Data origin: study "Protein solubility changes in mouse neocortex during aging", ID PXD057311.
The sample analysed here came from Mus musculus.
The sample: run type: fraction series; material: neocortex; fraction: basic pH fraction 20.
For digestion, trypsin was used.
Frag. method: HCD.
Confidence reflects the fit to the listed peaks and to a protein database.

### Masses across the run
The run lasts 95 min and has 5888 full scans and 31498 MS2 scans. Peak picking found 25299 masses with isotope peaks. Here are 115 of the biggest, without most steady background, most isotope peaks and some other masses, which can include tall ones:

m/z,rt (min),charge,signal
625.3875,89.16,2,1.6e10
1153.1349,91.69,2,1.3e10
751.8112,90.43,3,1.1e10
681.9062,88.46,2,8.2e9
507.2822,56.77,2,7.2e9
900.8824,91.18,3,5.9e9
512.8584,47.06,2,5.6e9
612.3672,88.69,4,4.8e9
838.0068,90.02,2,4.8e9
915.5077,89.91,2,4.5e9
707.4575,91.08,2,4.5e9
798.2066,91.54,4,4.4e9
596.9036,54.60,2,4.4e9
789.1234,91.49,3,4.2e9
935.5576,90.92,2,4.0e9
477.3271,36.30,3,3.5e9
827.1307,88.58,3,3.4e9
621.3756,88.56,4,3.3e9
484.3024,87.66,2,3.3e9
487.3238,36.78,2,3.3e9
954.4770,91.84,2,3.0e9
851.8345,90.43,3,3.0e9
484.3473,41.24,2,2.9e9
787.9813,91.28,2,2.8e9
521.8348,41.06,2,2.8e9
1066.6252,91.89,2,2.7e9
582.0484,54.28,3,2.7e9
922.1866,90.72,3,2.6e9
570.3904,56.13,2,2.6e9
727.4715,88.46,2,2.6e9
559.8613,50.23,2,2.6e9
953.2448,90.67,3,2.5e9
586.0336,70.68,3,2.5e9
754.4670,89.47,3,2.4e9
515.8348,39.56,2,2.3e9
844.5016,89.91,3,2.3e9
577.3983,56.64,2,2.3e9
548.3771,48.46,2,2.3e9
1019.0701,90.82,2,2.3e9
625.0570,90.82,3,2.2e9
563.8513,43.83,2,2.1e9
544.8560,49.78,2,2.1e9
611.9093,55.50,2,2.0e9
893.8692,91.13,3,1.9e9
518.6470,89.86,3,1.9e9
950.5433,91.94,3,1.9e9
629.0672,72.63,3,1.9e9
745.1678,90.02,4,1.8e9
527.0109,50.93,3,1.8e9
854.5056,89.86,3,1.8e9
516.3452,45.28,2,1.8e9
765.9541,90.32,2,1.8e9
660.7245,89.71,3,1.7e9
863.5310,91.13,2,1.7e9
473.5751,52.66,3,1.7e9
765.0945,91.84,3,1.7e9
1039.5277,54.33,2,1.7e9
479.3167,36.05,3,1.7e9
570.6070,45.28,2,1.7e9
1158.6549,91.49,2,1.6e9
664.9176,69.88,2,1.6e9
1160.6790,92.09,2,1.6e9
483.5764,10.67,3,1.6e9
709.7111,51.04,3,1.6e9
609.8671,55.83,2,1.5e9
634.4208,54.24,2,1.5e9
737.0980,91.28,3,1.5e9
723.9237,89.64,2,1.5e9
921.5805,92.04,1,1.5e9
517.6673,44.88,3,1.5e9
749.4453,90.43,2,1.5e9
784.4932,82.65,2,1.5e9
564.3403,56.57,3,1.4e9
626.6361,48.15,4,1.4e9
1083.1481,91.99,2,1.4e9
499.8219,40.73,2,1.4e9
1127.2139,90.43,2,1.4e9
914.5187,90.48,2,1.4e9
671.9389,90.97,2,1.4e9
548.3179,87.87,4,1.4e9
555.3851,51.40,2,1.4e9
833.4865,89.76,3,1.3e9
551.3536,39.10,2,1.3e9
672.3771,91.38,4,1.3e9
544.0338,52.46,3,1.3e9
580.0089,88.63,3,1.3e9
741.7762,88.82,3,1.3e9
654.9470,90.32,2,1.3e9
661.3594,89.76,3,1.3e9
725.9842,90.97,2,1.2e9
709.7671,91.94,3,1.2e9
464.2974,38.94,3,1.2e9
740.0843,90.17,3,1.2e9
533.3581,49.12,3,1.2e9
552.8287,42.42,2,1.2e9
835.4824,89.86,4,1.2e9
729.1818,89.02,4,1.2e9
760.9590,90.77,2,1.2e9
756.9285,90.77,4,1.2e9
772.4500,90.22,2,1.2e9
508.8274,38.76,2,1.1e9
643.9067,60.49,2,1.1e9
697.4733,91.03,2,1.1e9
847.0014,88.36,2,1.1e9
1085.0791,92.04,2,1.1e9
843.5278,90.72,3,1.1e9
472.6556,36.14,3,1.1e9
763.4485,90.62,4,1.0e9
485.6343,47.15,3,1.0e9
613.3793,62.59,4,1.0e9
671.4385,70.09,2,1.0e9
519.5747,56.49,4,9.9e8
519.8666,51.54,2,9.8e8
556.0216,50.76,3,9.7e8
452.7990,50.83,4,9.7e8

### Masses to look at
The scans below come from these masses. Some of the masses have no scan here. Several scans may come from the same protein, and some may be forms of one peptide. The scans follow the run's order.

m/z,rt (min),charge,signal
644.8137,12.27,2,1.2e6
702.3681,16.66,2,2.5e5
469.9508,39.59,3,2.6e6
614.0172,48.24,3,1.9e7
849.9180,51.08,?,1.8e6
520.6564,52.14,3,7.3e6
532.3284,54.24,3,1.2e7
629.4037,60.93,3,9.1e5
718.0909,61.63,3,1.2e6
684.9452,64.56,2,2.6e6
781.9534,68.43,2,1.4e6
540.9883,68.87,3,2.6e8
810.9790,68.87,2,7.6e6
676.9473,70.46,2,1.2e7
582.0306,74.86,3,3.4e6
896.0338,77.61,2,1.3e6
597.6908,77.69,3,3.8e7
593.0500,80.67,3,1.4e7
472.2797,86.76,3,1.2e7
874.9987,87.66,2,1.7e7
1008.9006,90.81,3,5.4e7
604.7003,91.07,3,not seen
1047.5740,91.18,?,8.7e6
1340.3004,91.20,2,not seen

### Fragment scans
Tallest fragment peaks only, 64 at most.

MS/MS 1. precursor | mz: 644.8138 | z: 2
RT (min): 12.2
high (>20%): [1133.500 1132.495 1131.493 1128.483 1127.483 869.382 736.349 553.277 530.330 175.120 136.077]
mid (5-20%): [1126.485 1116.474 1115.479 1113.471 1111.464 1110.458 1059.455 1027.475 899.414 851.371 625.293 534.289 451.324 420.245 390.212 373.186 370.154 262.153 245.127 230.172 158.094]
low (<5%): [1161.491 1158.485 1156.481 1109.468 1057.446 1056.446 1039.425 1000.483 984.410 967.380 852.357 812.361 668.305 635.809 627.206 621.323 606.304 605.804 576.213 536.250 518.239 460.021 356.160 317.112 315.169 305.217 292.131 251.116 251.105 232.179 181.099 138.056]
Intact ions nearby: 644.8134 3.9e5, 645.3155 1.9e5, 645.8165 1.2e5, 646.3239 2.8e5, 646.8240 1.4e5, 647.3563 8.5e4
Matched peaks:
175.120	y1 +R
262.153	y2 +S
390.212	y3 +Q
553.277	y4 +Y
668.305	y5 +D
812.361	y7 +GS
869.382	y8 +G
420.245	b1 +[TMTpro]-D
534.289	b3 +GG
621.323	b4 +S
736.349	b5 +D
899.414	b6 +Y
1027.475	b7 +Q
158.094	y1-NH3
245.127	y2-NH3
373.186	y3-NH3
536.250	y4-NH3
851.371	y8-H2O
852.357	y8-NH3
635.809	precursor-H2O^2+
292.131	internal YQ
317.112	internal GGSD
136.077	immonium Y
305.217	tag ion
Peptide: [TMTpro]-DGGSDYQSR
Estimated confidence: 0.99
From: Misshapen-like kinase 1 (Mink1, Q9JM52)

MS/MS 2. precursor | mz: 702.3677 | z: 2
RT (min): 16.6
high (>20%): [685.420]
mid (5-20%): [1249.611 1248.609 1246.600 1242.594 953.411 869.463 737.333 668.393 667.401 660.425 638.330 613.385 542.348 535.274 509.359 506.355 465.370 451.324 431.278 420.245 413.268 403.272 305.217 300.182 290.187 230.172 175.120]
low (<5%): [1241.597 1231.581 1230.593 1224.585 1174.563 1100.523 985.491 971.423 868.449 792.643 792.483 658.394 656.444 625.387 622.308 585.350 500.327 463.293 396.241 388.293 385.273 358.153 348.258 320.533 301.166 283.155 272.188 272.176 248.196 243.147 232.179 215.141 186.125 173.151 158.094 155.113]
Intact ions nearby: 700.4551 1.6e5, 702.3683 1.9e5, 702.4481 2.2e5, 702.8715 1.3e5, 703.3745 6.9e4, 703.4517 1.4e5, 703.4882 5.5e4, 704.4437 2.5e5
Matched peaks:
451.324	y1 +K[TMTpro]
667.401	y3 +SE
869.463	y5 +SD
420.245	b1 +[TMTpro]-D
535.274	b2 +D
622.308	b3 +S
737.333	b4 +D
953.411	b6 +SE
305.217	tag ion
Peptide: [TMTpro]-DDSDSEK[TMTpro]
Estimated confidence: 0.25
From: Vam6/Vps39-like protein (Vps39, Q8R5L3), if the peptide is right

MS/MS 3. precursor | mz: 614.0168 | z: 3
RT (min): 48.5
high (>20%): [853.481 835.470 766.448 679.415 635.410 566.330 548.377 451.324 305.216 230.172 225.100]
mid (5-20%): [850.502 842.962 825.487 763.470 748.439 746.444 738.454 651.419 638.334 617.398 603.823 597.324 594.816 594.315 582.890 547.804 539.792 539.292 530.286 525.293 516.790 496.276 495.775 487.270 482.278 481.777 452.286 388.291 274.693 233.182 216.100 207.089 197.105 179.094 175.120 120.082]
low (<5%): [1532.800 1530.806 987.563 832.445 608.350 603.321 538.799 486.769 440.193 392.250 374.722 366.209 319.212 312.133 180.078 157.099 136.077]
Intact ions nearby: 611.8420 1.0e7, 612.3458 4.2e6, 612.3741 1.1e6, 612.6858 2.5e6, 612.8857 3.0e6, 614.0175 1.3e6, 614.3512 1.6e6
Matched peaks:
451.324	y1 +K[TMTpro]
548.377	y2 +P
274.693	y2^2+
635.410	y3 +S
763.470	y4 +Q
850.502	y5 +S
987.563	y6 +H
452.286	b1 +[TMTpro]-F
566.330	b2 +N
679.415	b3 +L
766.448	b4 +S
853.481	b5 +S
495.775	b6^2+ +H
539.292	b7^2+ +S
603.321	b8^2+ +Q
617.398	y3-H2O
746.444	y4-NH3
748.439	b4-H2O
835.470	b5-H2O
486.769	b6-H2O^2+
530.286	b7-H2O^2+
594.315	b8-H2O^2+
651.419	a3
738.454	a4
825.487	a5
197.105	internal SH-CO
207.089	internal SH-H2O
216.100	internal SQ
225.100	internal SH
312.133	internal SSH
440.193	internal SHSQ
120.082	immonium F
305.216	tag ion
496.276	b6^2+ isotope
539.792	b7^2+ isotope
594.816	b8-H2O^2+ isotope
603.823	b8^2+ isotope
Peptide: [TMTpro]-FNLSSHSQSPK[TMTpro]
Estimated confidence: 0.99
From: Anaphase-promoting complex subunit 1 (Anapc1, P53995)

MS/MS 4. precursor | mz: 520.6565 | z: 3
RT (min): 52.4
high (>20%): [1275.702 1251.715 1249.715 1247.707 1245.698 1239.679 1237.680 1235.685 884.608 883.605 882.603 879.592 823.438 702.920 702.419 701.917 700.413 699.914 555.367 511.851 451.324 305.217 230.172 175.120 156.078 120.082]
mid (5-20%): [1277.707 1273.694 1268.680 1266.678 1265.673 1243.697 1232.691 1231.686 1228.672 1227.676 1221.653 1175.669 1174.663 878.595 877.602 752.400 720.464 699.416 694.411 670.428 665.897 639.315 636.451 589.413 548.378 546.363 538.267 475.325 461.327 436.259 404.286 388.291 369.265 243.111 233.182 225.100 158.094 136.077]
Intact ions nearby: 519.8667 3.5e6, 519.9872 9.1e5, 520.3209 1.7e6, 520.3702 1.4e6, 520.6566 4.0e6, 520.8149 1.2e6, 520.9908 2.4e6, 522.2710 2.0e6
Matched peaks:
175.120	y1 +R
538.267	y4 +SFE
639.315	y5 +T
752.400	y6 +L
823.438	y7 +A
369.265	b1^2+ +[TMTpro]-K[TMTpro]
461.327	b3^2+ +AL
511.851	b4^2+ +T
555.367	b5^2+ +S
158.094	y1-NH3
546.363	b5-H2O^2+
120.082	immonium F
305.217	tag ion
Peptide: [TMTpro]-K[TMTpro]ALTSFER
Estimated confidence: 0.99
From: Trifunctional enzyme subunit alpha, mitochondrial (Hadha, Q8BMS1)

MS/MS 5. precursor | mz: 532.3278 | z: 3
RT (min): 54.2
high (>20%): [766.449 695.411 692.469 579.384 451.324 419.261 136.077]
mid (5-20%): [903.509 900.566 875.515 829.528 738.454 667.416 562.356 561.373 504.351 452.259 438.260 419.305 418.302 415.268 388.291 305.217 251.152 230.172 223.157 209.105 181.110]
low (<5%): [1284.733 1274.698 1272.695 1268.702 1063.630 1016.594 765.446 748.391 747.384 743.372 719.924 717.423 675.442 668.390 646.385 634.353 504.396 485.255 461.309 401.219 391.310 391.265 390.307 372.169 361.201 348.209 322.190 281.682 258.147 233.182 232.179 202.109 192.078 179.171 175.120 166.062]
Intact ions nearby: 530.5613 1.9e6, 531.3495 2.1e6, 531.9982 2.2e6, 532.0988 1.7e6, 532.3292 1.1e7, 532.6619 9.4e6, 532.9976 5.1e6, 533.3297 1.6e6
Matched peaks:
451.324	y1 +K[TMTpro]
579.384	y2 +Q
692.469	y3 +I
829.528	y4 +H
415.268	y4^2+
900.566	y5 +A
1063.630	y6 +Y
419.261	b1 +[TMTpro]-N
695.411	b3 +LY
766.449	b4 +A
903.509	b5 +H
452.259	b5^2+
1016.594	b6 +I
561.373	y2-H2O
562.356	y2-NH3
281.682	y2-NH3^2+
675.442	y3-NH3
391.265	a1
504.351	a2
667.416	a3
738.454	a4
875.515	a5
181.110	internal AH-CO
209.105	internal AH
223.157	internal HI-CO
251.152	internal HI
322.190	internal AHI
372.169	internal YAH
485.255	internal LYAH
136.077	immonium Y
305.217	tag ion
Peptide: [TMTpro]-NLYAHIQK[TMTpro]
Estimated confidence: 0.99
From: Receptor-type tyrosine-protein phosphatase F (Ptprf, A2A8L5)

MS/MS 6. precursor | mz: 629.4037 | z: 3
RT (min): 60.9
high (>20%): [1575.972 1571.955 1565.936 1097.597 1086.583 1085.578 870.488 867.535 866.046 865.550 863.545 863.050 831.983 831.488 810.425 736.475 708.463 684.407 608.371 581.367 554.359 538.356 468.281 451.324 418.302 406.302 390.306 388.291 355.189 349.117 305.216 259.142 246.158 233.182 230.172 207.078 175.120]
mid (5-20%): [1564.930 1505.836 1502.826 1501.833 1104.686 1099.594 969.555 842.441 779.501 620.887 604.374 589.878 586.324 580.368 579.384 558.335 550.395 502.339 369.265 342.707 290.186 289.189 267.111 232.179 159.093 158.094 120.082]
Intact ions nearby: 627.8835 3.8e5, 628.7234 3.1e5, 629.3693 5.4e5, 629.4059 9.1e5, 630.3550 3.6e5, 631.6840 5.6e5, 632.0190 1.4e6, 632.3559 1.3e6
Matched peaks:
451.324	y1 +K[TMTpro]
538.356	y2 +S
708.463	y4 +GL
779.501	y5 +A
418.302	b1 +[TMTpro]-I
554.359	b4^2+ +K[TMTpro]QE
589.878	b5^2+ +A
581.367	b5-NH3^2+
390.306	a1
305.216	tag ion
Peptide: [TMTpro]-IK[TMTpro]QEAGLSK[TMTpro]
Estimated confidence: 0.90
From: BRD4-interacting chromatin-remodeling complex-associated protein (Bicra, F8VPZ9)

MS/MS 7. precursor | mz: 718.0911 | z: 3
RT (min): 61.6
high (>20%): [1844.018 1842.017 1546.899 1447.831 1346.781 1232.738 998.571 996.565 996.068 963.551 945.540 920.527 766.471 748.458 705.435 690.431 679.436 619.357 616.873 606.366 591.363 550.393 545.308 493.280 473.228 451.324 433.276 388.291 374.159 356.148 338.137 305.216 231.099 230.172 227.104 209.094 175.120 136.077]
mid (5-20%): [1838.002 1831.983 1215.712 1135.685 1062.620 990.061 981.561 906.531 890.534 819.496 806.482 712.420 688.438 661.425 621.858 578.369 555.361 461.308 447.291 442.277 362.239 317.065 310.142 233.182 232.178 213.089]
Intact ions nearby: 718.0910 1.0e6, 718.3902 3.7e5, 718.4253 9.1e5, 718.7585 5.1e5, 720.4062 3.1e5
Matched peaks:
175.120	y1 +R
545.308	y5
1135.685	y8 +GTK[TMTpro]
1232.738	y9 +P
616.873	y9^2+
1346.781	y10 +N
1447.831	y11 +T
1546.899	y12 +V
362.239	b1 +[TMTpro]-G
493.280	b2 +M
606.366	b3 +I
705.435	b4 +V
806.482	b5 +T
920.527	b6 +N
1215.712	y9-NH3
578.369	a3
712.420	precursor-NH3^3+
688.438	internal PGTK[TMTpro]
305.216	tag ion
Peptide: [TMTpro]-GMIVTNPGTK[TMTpro]PSSVR
Estimated confidence: 0.99
From: Ribonuclease 3 (Drosha, Q5HZJ0)

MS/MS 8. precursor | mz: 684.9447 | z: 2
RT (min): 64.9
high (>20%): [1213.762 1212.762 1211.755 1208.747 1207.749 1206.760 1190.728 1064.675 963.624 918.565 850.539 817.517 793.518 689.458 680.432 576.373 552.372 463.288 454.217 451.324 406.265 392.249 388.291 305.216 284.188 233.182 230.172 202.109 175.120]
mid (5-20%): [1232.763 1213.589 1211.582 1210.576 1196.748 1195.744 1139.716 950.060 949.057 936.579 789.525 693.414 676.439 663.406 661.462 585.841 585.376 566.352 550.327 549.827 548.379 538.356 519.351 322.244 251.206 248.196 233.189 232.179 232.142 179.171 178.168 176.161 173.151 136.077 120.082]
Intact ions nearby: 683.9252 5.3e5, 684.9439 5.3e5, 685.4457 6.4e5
Matched peaks:
451.324	y1 +K[TMTpro]
552.372	y2 +T
680.432	y3 +Q
793.518	y4 +L
850.539	y5 +G
963.624	y6 +L
406.265	b1 +[TMTpro]-T
519.351	b2 +L
576.373	b3 +G
689.458	b4 +L
817.517	b5 +Q
918.565	b6 +T
663.406	y3-NH3
548.379	a3
661.462	a4
789.525	a5
305.216	tag ion
Peptide: [TMTpro]-TLGLQTK[TMTpro]
Estimated confidence: 0.99
From: Nuclear pore complex protein Nup107 (Nup107, Q8BH74)

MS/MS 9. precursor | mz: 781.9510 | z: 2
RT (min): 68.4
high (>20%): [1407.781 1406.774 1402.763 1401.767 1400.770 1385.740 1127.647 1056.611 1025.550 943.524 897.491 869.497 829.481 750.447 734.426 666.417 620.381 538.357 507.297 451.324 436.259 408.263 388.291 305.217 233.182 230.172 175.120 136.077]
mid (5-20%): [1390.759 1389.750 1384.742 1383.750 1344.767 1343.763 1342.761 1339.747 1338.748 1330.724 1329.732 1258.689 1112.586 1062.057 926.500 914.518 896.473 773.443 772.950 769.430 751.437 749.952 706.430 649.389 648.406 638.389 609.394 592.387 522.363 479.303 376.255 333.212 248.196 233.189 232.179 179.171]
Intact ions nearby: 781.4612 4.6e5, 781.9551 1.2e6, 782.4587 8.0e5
Matched peaks:
451.324	y1 +K[TMTpro]
538.357	y2 +S
666.417	y3 +Q
829.481	y4 +Y
943.524	y5 +N
1056.611	y6 +L
1127.647	y7 +A
436.259	b1 +[TMTpro]-M
507.297	b2 +A
620.381	b3 +L
734.426	b4 +N
897.491	b5 +Y
1025.550	b6 +Q
1112.586	b7 +S
648.406	y3-H2O
649.389	y3-NH3
926.500	y5-NH3
408.263	a1
479.303	a2
592.387	a3
706.430	a4
869.497	a5
772.950	precursor-H2O^2+
773.443	precursor-NH3^2+
136.077	immonium Y
305.217	tag ion
Peptide: [TMTpro]-MALNYQSK[TMTpro]
Estimated confidence: 0.99
From: Phospholipid-transporting ATPase IH (Atp11a, P98197)

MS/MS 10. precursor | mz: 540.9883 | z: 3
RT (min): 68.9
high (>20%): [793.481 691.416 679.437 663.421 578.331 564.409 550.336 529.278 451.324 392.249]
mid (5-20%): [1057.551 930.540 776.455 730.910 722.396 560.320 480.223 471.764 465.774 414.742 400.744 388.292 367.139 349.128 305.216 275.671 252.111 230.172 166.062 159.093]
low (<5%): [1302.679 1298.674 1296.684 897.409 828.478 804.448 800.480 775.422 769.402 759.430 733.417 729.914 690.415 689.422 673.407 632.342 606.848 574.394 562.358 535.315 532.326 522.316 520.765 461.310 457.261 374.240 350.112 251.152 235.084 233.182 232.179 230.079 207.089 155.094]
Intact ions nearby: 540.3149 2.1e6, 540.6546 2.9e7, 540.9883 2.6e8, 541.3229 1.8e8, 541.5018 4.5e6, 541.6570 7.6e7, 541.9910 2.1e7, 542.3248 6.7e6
Matched peaks:
451.324	y1 +K[TMTpro]
564.409	y2 +L
679.437	y3 +D
793.481	y4 +N
930.540	y5 +H
465.774	y5^2+
522.316	y6^2+ +L
392.249	b1 +[TMTpro]-S
578.331	b2 +W
691.416	b3 +L
828.478	b4 +H
414.742	b4^2+
471.764	b5^2+ +N
1057.551	b6 +D
529.278	b6^2+
776.455	y4-NH3
457.261	y5-NH3^2+
606.848	y7-NH3^2+
560.320	b2-H2O
673.407	b3-H2O
520.765	b6-NH3^2+
550.336	a2
663.421	a3
800.480	a4
535.315	precursor-NH3^3+
230.079	internal ND
251.152	internal LH
252.111	internal HN
367.139	internal HND
480.223	internal LHND
159.093	immonium W
305.216	tag ion
Peptide: [TMTpro]-SWLHNDLK[TMTpro]
Estimated confidence: 0.99
From: NADH-ubiquinone oxidoreductase 75 kDa subunit, mitochondrial (Ndufs1, Q91VD9)

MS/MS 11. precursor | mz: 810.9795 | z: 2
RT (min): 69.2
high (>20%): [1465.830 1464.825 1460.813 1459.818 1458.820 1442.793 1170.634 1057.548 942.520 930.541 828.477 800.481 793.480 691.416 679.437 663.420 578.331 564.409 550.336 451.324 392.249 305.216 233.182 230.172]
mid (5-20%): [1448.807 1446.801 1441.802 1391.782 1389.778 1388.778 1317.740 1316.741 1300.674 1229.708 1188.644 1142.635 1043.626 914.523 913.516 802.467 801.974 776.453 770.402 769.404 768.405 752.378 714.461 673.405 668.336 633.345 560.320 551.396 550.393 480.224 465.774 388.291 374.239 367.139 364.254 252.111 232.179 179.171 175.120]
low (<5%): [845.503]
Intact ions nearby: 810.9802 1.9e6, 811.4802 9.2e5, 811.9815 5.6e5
The same neutral mass as scan 10, in a different charge state and at about the same time. The peaks in common include that scan's b4, b6, y1, y2, y3, y4, y5 and y5^2+.
Matched peaks:
451.324	y1 +K[TMTpro]
564.409	y2 +L
679.437	y3 +D
793.480	y4 +N
930.541	y5 +H
465.774	y5^2+
1043.626	y6 +L
1229.708	y7 +W
392.249	b1 +[TMTpro]-S
578.331	b2 +W
691.416	b3 +L
828.477	b4 +H
942.520	b5 +N
1057.548	b6 +D
1170.634	b7 +L
776.453	y4-NH3
913.516	y5-NH3
560.320	b2-H2O
673.405	b3-H2O
364.254	a1
550.336	a2
663.420	a3
800.481	a4
914.523	a5
1142.635	a7
801.974	precursor-H2O^2+
802.467	precursor-NH3^2+
252.111	internal HN
367.139	internal HND
480.224	internal LHND
305.216	tag ion
Peptide: [TMTpro]-SWLHNDLK[TMTpro]
Estimated confidence: 0.99
From: NADH-ubiquinone oxidoreductase 75 kDa subunit, mitochondrial (Ndufs1, Q91VD9)

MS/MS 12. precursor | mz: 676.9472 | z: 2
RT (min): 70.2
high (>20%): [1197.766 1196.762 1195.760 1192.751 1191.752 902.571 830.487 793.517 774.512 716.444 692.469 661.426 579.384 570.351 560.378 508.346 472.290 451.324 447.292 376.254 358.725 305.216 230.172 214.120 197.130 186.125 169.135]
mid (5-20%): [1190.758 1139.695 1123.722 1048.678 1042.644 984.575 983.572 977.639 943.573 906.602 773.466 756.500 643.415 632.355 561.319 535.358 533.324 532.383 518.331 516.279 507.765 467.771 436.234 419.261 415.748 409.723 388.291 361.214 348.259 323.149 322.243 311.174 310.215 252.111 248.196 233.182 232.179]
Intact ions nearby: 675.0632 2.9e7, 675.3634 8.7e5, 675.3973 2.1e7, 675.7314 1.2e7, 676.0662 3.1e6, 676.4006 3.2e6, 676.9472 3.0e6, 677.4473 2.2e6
Matched peaks:
451.324	y1 +K[TMTpro]
579.384	y2 +Q
692.469	y3 +L
793.517	y4 +T
906.602	y5 +I
977.639	y6 +A
376.254	b1 +[TMTpro]-A
447.292	b2 +A
560.378	b3 +I
661.426	b4 +T
774.512	b5 +L
902.571	b6 +Q
643.415	b4-H2O
756.500	b5-H2O
348.259	a1
532.383	a3
305.216	tag ion
Peptide: [TMTpro]-AAITLQK[TMTpro]
Estimated confidence: 0.99
From: SID1 transmembrane family member 1 (Sidt1, Q6AXF6)

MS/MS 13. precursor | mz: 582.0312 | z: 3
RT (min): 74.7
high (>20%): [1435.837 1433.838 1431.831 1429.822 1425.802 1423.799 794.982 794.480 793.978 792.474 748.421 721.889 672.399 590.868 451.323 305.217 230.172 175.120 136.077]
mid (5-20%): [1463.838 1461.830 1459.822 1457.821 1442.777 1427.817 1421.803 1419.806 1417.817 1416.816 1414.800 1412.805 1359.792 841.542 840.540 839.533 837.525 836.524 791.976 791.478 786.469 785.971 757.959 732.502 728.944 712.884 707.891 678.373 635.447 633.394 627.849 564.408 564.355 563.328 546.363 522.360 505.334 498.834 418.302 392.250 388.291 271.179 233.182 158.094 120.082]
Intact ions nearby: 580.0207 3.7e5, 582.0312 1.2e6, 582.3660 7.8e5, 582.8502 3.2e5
Matched peaks:
175.120	y1 +R
564.355	y4 +YLL
498.834	y5^2+ +K[TMTpro]
392.250	b1 +[TMTpro]-S
505.334	b2 +L
633.394	b3 +Q
748.421	b4 +D
590.868	b5^2+ +K[TMTpro]
672.399	b6^2+ +Y
728.944	b7^2+ +L
158.094	y1-NH3
271.179	y2-NH3
136.077	immonium Y
305.217	tag ion
Peptide: [TMTpro]-SLQDK[TMTpro]YLLR
Estimated confidence: 0.99
From: Deubiquitinating protein VCPIP1 (Vcpip1, Q8CDG3)

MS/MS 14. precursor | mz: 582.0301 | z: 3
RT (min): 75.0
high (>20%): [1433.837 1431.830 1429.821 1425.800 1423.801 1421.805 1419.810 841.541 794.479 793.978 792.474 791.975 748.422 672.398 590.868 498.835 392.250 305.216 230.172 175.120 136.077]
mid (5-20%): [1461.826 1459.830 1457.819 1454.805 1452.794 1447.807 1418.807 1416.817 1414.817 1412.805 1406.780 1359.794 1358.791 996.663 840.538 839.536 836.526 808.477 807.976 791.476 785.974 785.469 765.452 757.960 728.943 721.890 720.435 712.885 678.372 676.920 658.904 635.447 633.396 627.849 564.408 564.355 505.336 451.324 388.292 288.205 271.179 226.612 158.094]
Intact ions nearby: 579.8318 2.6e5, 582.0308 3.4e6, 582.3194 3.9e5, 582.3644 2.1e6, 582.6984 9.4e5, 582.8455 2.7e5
The same precursor as scan 13 and at about the same time. Shared peaks include scan 13's b3, b4, b5^2+, b6^2+, b7^2+, y1, y4 and y5^2+.
Matched peaks:
175.120	y1 +R
288.205	y2 +L
564.355	y4 +YL
996.663	y5 +K[TMTpro]
498.835	y5^2+
676.920	y8^2+ +LQD
392.250	b1 +[TMTpro]-S
505.336	b2 +L
633.396	b3 +Q
748.422	b4 +D
590.868	b5^2+ +K[TMTpro]
672.398	b6^2+ +Y
728.943	b7^2+ +L
158.094	y1-NH3
271.179	y2-NH3
720.435	b7-NH3^2+
136.077	immonium Y
305.216	tag ion
Peptide: [TMTpro]-SLQDK[TMTpro]YLLR
Estimated confidence: 0.99
From: Deubiquitinating protein VCPIP1 (Vcpip1, Q8CDG3)

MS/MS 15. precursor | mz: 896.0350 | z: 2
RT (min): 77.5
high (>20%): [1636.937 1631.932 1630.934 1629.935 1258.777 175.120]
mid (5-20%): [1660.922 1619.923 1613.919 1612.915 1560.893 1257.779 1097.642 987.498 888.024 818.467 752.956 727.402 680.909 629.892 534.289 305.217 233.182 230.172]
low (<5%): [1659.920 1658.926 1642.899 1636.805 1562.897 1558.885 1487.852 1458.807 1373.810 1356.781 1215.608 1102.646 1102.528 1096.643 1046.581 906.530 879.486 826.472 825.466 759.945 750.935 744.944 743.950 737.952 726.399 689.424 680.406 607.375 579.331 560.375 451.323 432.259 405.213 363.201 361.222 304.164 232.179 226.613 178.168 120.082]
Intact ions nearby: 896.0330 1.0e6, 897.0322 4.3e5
Matched peaks:
175.120	y1 +R
361.222	y3 +SV
432.259	y4 +A
579.331	y5 +F
726.399	y6 +F
825.466	y7 +V
1257.779	y8 +K[TMTpro]
534.289	b2 +[TMTpro]-ND
680.406	b6^2+
120.082	immonium F
305.217	tag ion
Peptide: [TMTpro]-NDK[TMTpro]VFFASVR
Estimated confidence: 0.90
From: Misshapen-like kinase 1 (Mink1, Q9JM52) (or a close relative)

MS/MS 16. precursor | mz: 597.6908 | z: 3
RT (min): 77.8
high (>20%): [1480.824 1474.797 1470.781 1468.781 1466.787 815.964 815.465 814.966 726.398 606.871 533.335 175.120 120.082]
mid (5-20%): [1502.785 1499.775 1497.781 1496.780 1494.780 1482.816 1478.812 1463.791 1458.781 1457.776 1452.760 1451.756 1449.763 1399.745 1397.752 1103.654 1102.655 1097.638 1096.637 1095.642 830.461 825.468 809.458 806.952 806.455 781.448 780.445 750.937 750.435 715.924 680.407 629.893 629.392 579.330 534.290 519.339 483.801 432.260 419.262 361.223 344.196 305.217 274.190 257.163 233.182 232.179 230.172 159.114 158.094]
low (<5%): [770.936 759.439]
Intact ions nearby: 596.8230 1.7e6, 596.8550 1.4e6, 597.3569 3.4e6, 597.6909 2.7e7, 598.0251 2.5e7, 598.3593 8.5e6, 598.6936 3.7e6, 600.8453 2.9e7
The same neutral mass as scan 15, at another charge and at about the same time. The peaks in common include scan 15's b2, b6^2+, y1, y3, y4, y5, y6 and y7.
Matched peaks:
175.120	y1 +R
274.190	y2 +V
361.223	y3 +S
432.260	y4 +A
579.330	y5 +F
726.398	y6 +F
825.468	y7 +V
629.392	y8^2+ +K[TMTpro]
419.262	b1 +[TMTpro]-N
534.290	b2 +D
483.801	b3^2+ +K[TMTpro]
533.335	b4^2+ +V
606.871	b5^2+ +F
680.407	b6^2+ +F
715.924	b7^2+ +A
759.439	b8^2+ +S
158.094	y1-NH3
257.163	y2-NH3
344.196	y3-NH3
750.435	b8-H2O^2+
120.082	immonium F
305.217	tag ion
629.893	y8^2+ isotope
750.937	b8-H2O^2+ isotope
Peptide: [TMTpro]-NDK[TMTpro]VFFASVR
Estimated confidence: 0.99
From: Misshapen-like kinase 1 (Mink1, Q9JM52) (or a close relative)

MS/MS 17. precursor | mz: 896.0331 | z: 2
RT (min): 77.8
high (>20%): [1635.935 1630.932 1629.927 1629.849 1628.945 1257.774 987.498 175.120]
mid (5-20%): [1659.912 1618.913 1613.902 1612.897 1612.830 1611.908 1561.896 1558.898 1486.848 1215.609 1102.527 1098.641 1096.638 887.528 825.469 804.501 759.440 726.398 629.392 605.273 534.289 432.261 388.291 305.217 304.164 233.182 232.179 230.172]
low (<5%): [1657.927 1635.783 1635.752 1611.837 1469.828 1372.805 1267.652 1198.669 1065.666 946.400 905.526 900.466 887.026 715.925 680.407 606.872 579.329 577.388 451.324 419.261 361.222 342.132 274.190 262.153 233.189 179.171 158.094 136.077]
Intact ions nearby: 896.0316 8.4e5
Same neutral mass as scan 16, at another charge and at about the same time. Recurring here: that scan's y1, y2, y3, y4, y5, y6, y7 and y8^2+.
Matched peaks:
175.120	y1 +R
274.190	y2 +V
361.222	y3 +S
432.261	y4 +A
579.329	y5 +F
726.398	y6 +F
825.469	y7 +V
1257.774	y8 +K[TMTpro]
629.392	y8^2+
1372.805	y9 +D
419.261	b1 +[TMTpro]-N
534.289	b2 +D
1065.666	b4 +K[TMTpro]V
606.872	b5^2+ +F
680.407	b6^2+ +F
715.925	b7^2+ +A
759.440	b8^2+ +S
158.094	y1-NH3
887.026	precursor-H2O^2+
305.217	tag ion
Peptide: [TMTpro]-NDK[TMTpro]VFFASVR
Estimated confidence: 0.99
From: Misshapen-like kinase 1 (Mink1, Q9JM52) (or a close relative)

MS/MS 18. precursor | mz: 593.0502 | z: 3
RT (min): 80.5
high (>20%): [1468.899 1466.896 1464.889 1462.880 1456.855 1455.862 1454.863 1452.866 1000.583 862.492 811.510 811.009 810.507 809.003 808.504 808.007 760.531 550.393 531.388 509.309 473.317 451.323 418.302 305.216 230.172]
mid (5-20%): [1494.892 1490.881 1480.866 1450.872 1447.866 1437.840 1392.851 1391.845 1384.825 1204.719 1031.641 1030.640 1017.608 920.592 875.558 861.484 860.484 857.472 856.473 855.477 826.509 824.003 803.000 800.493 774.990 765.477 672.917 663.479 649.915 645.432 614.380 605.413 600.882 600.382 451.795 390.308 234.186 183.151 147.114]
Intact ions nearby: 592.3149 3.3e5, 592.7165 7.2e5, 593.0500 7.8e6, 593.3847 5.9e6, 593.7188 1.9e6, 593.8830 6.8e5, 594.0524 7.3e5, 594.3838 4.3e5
Matched peaks:
451.323	y1 +K[TMTpro]
550.393	y2 +V
663.479	y3 +I
760.531	y4 +P
875.558	y5 +D
418.302	b1 +[TMTpro]-I
531.388	b2 +L
645.432	b3 +N
451.795	b5^2+ +TR
1017.608	b6 +D
509.309	b6^2+
614.380	b8^2+ +PI
1000.583	b6-NH3
390.308	a1
305.216	tag ion
Peptide: [TMTpro]-ILNTRDPIVK[TMTpro]
Estimated confidence: 0.99
From: Armadillo repeat-containing X-linked protein 3 (Armcx3, Q8BHS6)

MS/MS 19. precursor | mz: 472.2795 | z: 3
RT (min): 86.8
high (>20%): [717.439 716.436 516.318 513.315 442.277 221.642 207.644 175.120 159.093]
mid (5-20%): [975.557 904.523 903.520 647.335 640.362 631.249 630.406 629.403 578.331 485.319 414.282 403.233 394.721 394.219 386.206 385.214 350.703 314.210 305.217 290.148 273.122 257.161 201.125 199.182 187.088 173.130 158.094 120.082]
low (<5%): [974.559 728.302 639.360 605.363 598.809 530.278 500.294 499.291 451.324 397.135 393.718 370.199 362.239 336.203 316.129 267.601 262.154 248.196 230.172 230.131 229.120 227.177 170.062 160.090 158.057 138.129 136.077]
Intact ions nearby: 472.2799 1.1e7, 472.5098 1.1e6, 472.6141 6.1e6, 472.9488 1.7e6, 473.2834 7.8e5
Matched peaks:
175.120	y1 +R
290.148	y2 +D
403.233	y3 +L
516.318	y4 +L
629.403	y5 +I
716.436	y6 +S
442.277	b1 +[TMTpro]-H
221.642	b1^2+
513.315	b2 +A
257.161	b2^2+
393.718	b4^2+ +WS
158.094	y1-NH3
273.122	y2-NH3
386.206	y3-NH3
499.291	y4-NH3
414.282	a1
485.319	a2
173.130	internal SI-CO
199.182	internal IL-CO
201.125	internal SI
227.177	internal IL
229.120	internal LD
314.210	internal SIL
500.294	internal WSIL
159.093	immonium W
305.217	tag ion
Peptide: [TMTpro]-HAWSILLDR
Estimated confidence: 0.99
From: Dipeptidyl peptidase 8 (Dpp8, Q80YA7)

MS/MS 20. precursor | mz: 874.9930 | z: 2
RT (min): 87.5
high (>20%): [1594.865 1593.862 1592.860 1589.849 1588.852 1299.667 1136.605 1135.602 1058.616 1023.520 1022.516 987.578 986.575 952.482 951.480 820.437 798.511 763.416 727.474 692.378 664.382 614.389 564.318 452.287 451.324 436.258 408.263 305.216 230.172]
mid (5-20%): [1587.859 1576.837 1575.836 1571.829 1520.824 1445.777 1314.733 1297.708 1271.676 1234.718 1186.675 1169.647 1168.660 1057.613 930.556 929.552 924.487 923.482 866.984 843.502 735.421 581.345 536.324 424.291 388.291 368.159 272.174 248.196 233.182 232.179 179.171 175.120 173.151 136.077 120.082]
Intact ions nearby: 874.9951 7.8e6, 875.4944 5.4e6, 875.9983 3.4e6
Matched peaks:
451.324	y1 +K[TMTpro]
614.389	y2 +Y
727.474	y3 +L
798.511	y4 +A
929.552	y5 +M
986.575	y6 +G
1057.613	y7 +A
436.258	b1 +[TMTpro]-M
564.318	b2 +Q
692.378	b3 +Q
763.416	b4 +A
820.437	b5 +G
951.480	b6 +M
1022.516	b7 +A
1135.602	b8 +L
408.263	a1
536.324	a2
664.382	a3
735.421	a4
923.482	a6
136.077	immonium Y
305.216	tag ion
Peptide: [TMTpro]-MQQAGMALYK[TMTpro]
Estimated confidence: 0.99
From: N-alpha-acetyltransferase 25, NatB auxiliary subunit (Naa25, Q8BWZ3)

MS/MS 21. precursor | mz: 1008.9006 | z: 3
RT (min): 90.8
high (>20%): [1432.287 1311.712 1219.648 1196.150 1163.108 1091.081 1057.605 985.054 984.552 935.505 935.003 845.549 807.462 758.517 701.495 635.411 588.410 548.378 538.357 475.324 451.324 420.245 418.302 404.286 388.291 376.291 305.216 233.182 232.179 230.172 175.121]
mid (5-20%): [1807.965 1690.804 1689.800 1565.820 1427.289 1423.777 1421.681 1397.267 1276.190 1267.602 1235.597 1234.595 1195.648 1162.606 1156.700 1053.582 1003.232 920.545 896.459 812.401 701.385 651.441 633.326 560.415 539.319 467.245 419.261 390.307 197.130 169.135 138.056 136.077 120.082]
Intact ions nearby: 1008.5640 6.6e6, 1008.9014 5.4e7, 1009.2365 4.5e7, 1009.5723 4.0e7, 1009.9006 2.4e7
Matched peaks:
451.324	y1 +K[TMTpro]
548.378	y2 +P
635.411	y3 +S
807.462	y5 +GD
920.545	y6 +L
1057.605	y7 +H
935.003	y13^2+
1162.606	y18^2+
404.286	b1 +[TMTpro]-V
475.324	b2 +A
588.410	b3 +L
701.495	b4 +I
758.517	b5 +G
845.549	b6 +S
1156.700	b9 +PVD
984.552	b15^2+
1195.648	b19^2+
376.291	a1
560.415	a3
1003.232	precursor-NH3^3+
169.135	internal PV-CO
197.130	internal PV
136.077	immonium Y
305.216	tag ion
935.505	y13^2+ isotope
985.054	b15^2+ isotope
Peptide: [TMTpro]-VALIGSPVDLTYRYDHLGDSPK[TMTpro]
Estimated confidence: 0.99
From: NADH-ubiquinone oxidoreductase 75 kDa subunit, mitochondrial (Ndufs1, Q91VD9)

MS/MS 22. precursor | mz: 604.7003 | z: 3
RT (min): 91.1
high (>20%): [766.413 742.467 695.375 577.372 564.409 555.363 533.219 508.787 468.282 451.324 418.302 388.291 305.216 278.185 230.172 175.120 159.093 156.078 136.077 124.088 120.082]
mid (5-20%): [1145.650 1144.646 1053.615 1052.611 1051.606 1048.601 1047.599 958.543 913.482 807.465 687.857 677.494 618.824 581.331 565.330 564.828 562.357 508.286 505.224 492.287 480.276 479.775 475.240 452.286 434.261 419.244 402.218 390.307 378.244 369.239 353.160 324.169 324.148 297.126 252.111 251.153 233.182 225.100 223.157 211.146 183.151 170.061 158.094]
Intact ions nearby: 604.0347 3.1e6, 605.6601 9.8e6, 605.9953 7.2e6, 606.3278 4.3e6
Matched peaks:
175.120	y1 +R
419.244	y3 +PF
742.467	y6 +PII
958.543	y8 +SE
479.775	y8^2+
1144.646	y10 +SV
418.302	b1 +[TMTpro]-I
555.363	b2 +H
278.185	b2^2+
378.244	b4^2+ +IS
158.094	y1-NH3
402.218	y3-NH3
369.239	b4-H2O^2+
1052.611	b7-H2O
390.307	a1
120.082	immonium F
305.216	tag ion
1053.615	b7-H2O isotope
1145.650	y10 isotope
Peptide: [TMTpro]-IHISVSEPIIPFR
Estimated confidence: 0.99
From: Elongation factor-like GTPase 1 (Efl1, Q8C0D5)

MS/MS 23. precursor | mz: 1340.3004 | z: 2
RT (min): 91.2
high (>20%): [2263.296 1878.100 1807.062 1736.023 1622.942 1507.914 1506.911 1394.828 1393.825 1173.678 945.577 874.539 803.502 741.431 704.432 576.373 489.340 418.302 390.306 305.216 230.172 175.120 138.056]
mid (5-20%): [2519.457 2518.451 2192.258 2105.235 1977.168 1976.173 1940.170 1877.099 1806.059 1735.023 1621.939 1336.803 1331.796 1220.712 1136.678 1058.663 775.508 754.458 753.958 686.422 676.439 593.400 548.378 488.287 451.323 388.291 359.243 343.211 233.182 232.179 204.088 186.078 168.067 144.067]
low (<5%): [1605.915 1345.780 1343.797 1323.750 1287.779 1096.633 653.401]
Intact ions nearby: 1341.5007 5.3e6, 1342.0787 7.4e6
Matched peaks:
175.120	y1 +R
359.243	y3 +AI
488.287	y4 +E
741.431	y7 +PGV
1336.803	y9 +YK[TMTpro]
1393.825	y10 +G
1506.911	y11 +L
753.958	y11^2+
1621.939	y12 +D
1735.023	y13 +L
1806.059	y14 +A
1877.099	y15 +A
1976.173	y16 +V
418.302	b1 +[TMTpro]-I
489.340	b2 +A
576.373	b3 +S
704.432	b4 +Q
803.502	b5 +V
874.539	b6 +A
945.577	b7 +A
1058.663	b8 +L
1343.797	b11 +DLG
686.422	b4-H2O
390.306	a1
548.378	a3
676.439	a4
775.508	a5
1331.796	precursor-NH3^2+
653.401	internal GYK[TMTpro]
305.216	tag ion
754.458	y11^2+ isotope
1394.828	y10 isotope
1507.914	y11 isotope
1736.023	y13 isotope
Peptide: [TMTpro]-IASQVAALDLGYK[TMTpro]PGVEAIR
Estimated confidence: 0.99
From: NADH-ubiquinone oxidoreductase 75 kDa subunit, mitochondrial (Ndufs1, Q91VD9)

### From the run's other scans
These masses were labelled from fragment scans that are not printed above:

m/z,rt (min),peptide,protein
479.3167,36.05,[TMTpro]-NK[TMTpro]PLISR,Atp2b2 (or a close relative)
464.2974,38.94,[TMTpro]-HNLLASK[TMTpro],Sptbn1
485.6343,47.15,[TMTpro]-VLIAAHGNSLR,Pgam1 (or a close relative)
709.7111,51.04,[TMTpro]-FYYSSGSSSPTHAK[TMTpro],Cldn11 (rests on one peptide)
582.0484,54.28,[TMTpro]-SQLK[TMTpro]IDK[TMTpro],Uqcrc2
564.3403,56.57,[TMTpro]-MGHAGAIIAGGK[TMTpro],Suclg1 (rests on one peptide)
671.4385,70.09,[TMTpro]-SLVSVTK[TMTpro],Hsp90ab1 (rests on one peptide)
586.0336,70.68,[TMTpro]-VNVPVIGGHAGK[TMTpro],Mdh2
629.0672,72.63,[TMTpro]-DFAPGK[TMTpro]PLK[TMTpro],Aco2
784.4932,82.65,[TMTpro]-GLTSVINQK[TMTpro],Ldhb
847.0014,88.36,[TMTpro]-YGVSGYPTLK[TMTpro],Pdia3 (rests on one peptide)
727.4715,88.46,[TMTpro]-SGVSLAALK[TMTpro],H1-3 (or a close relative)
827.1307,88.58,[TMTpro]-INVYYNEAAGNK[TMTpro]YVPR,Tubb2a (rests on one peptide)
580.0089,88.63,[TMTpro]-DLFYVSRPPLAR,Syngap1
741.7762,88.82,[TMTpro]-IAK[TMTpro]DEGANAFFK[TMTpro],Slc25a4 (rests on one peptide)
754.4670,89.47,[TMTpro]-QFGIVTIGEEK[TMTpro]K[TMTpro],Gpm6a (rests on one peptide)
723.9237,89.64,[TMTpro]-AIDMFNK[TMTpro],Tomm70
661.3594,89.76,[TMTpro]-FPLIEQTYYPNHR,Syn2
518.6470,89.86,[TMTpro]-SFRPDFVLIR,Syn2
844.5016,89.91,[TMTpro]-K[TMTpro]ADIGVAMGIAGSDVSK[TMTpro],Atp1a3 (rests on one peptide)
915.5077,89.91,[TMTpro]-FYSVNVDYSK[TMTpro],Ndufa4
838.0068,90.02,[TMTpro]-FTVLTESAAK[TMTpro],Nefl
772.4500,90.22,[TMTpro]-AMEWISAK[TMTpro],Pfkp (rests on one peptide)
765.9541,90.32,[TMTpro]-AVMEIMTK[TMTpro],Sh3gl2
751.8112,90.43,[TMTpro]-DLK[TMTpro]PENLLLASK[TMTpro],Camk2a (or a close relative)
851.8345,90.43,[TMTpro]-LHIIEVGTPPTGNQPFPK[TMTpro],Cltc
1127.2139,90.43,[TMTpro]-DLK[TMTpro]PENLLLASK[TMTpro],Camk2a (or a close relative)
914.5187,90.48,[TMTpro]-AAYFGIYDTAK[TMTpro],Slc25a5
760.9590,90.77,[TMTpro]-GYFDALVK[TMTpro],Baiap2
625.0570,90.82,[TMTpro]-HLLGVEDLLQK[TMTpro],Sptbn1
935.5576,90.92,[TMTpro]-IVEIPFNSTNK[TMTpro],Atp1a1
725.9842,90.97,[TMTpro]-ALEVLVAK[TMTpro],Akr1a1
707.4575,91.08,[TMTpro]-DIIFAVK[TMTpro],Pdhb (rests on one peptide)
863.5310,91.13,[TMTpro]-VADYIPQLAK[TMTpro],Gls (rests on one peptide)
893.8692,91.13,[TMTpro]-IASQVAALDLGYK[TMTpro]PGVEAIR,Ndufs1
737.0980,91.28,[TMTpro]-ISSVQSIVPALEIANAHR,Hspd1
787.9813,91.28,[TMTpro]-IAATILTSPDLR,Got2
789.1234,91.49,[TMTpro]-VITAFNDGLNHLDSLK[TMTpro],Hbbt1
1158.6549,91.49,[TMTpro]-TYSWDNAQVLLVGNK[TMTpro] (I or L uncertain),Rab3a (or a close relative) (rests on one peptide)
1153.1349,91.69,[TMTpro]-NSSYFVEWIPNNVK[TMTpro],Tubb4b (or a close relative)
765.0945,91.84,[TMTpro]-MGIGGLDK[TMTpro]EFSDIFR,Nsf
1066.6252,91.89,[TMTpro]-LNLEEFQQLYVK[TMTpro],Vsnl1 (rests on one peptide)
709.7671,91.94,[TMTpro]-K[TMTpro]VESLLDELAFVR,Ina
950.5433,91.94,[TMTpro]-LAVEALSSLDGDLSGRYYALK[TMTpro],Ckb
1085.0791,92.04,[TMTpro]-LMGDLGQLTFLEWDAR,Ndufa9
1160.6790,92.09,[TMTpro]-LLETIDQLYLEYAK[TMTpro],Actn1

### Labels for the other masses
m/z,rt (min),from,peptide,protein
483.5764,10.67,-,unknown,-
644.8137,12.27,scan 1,[TMTpro]-DGGSDYQSR,Mink1
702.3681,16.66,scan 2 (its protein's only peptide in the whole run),[TMTpro]-DDSDSEK[TMTpro] (only a guess),"Vps39, if the peptide is right (rests on one peptide)"
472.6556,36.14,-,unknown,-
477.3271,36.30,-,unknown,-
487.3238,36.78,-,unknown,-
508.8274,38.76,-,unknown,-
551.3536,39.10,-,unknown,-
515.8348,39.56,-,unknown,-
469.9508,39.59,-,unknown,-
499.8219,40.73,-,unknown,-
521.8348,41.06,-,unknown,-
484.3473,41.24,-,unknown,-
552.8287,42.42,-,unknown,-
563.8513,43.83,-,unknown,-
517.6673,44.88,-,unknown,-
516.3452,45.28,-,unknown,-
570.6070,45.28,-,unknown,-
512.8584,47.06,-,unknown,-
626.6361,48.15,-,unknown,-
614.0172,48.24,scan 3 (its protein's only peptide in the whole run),[TMTpro]-FNLSSHSQSPK[TMTpro],Anapc1 (rests on one peptide)
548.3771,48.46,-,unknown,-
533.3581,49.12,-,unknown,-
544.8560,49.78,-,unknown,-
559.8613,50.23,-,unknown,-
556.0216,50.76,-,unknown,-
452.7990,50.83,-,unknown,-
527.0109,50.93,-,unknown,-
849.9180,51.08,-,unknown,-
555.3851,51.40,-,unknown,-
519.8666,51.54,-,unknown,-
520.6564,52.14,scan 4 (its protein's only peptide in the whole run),[TMTpro]-K[TMTpro]ALTSFER,Hadha (rests on one peptide)
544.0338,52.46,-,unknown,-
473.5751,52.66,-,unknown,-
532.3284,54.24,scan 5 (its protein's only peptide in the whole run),[TMTpro]-NLYAHIQK[TMTpro],Ptprf (rests on one peptide)
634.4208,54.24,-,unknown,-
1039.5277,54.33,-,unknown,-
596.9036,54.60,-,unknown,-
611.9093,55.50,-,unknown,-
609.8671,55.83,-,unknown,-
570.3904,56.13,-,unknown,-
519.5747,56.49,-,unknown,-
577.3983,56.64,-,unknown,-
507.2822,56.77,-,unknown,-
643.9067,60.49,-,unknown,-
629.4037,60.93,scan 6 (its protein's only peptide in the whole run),[TMTpro]-IK[TMTpro]QEAGLSK[TMTpro],Bicra (rests on one peptide)
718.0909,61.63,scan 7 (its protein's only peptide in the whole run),[TMTpro]-GMIVTNPGTK[TMTpro]PSSVR,Drosha (rests on one peptide)
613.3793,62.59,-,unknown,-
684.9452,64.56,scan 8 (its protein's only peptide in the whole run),[TMTpro]-TLGLQTK[TMTpro],Nup107 (rests on one peptide)
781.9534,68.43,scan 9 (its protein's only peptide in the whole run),[TMTpro]-MALNYQSK[TMTpro],Atp11a (rests on one peptide)
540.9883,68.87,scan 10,[TMTpro]-SWLHNDLK[TMTpro],Ndufs1
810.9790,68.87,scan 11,[TMTpro]-SWLHNDLK[TMTpro],Ndufs1
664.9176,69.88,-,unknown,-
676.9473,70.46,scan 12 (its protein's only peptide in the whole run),[TMTpro]-AAITLQK[TMTpro],Sidt1 (rests on one peptide)
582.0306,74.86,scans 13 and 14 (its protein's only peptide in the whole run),[TMTpro]-SLQDK[TMTpro]YLLR,Vcpip1 (rests on one peptide)
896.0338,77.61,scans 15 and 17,[TMTpro]-NDK[TMTpro]VFFASVR,Mink1 (or a close relative)
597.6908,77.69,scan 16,[TMTpro]-NDK[TMTpro]VFFASVR,Mink1 (or a close relative)
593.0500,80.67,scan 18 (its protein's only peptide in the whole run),[TMTpro]-ILNTRDPIVK[TMTpro],Armcx3 (rests on one peptide)
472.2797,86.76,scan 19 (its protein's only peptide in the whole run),[TMTpro]-HAWSILLDR,Dpp8 (rests on one peptide)
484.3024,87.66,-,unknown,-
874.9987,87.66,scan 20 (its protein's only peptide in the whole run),[TMTpro]-MQQAGMALYK[TMTpro],Naa25 (rests on one peptide)
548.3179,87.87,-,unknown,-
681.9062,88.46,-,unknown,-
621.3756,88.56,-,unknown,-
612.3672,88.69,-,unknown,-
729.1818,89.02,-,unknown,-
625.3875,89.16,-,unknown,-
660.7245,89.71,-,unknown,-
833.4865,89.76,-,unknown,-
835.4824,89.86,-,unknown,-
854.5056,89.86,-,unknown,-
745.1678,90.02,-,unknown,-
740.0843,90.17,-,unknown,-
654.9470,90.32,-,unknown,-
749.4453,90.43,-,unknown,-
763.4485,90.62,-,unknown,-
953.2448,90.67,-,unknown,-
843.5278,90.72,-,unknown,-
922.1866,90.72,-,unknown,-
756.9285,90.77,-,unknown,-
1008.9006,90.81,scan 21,[TMTpro]-VALIGSPVDLTYRYDHLGDSPK[TMTpro],Ndufs1
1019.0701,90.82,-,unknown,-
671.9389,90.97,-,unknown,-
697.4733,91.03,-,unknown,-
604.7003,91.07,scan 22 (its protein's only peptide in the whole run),[TMTpro]-IHISVSEPIIPFR,Efl1 (rests on one peptide)
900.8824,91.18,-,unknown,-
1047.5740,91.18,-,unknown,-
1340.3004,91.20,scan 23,[TMTpro]-IASQVAALDLGYK[TMTpro]PGVEAIR,Ndufs1
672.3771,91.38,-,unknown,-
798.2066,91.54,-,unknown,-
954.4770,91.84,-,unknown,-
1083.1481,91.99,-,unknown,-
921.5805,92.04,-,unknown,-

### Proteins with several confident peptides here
- Scans 1, 15, 16 and 17: 2 peptides of Misshapen-like kinase 1 (Mink1, Q9JM52). These scans cover residues 908-916 and 1279-1288 of its 1308 residues. 1 of the peptides could also come from a close relative.
- Scans 10, 11, 21 and 23: 3 peptides of NADH-ubiquinone oxidoreductase 75 kDa subunit, mitochondrial (Ndufs1, Q91VD9). These scans cover residues 421-450 and 519-538 of its 727 residues.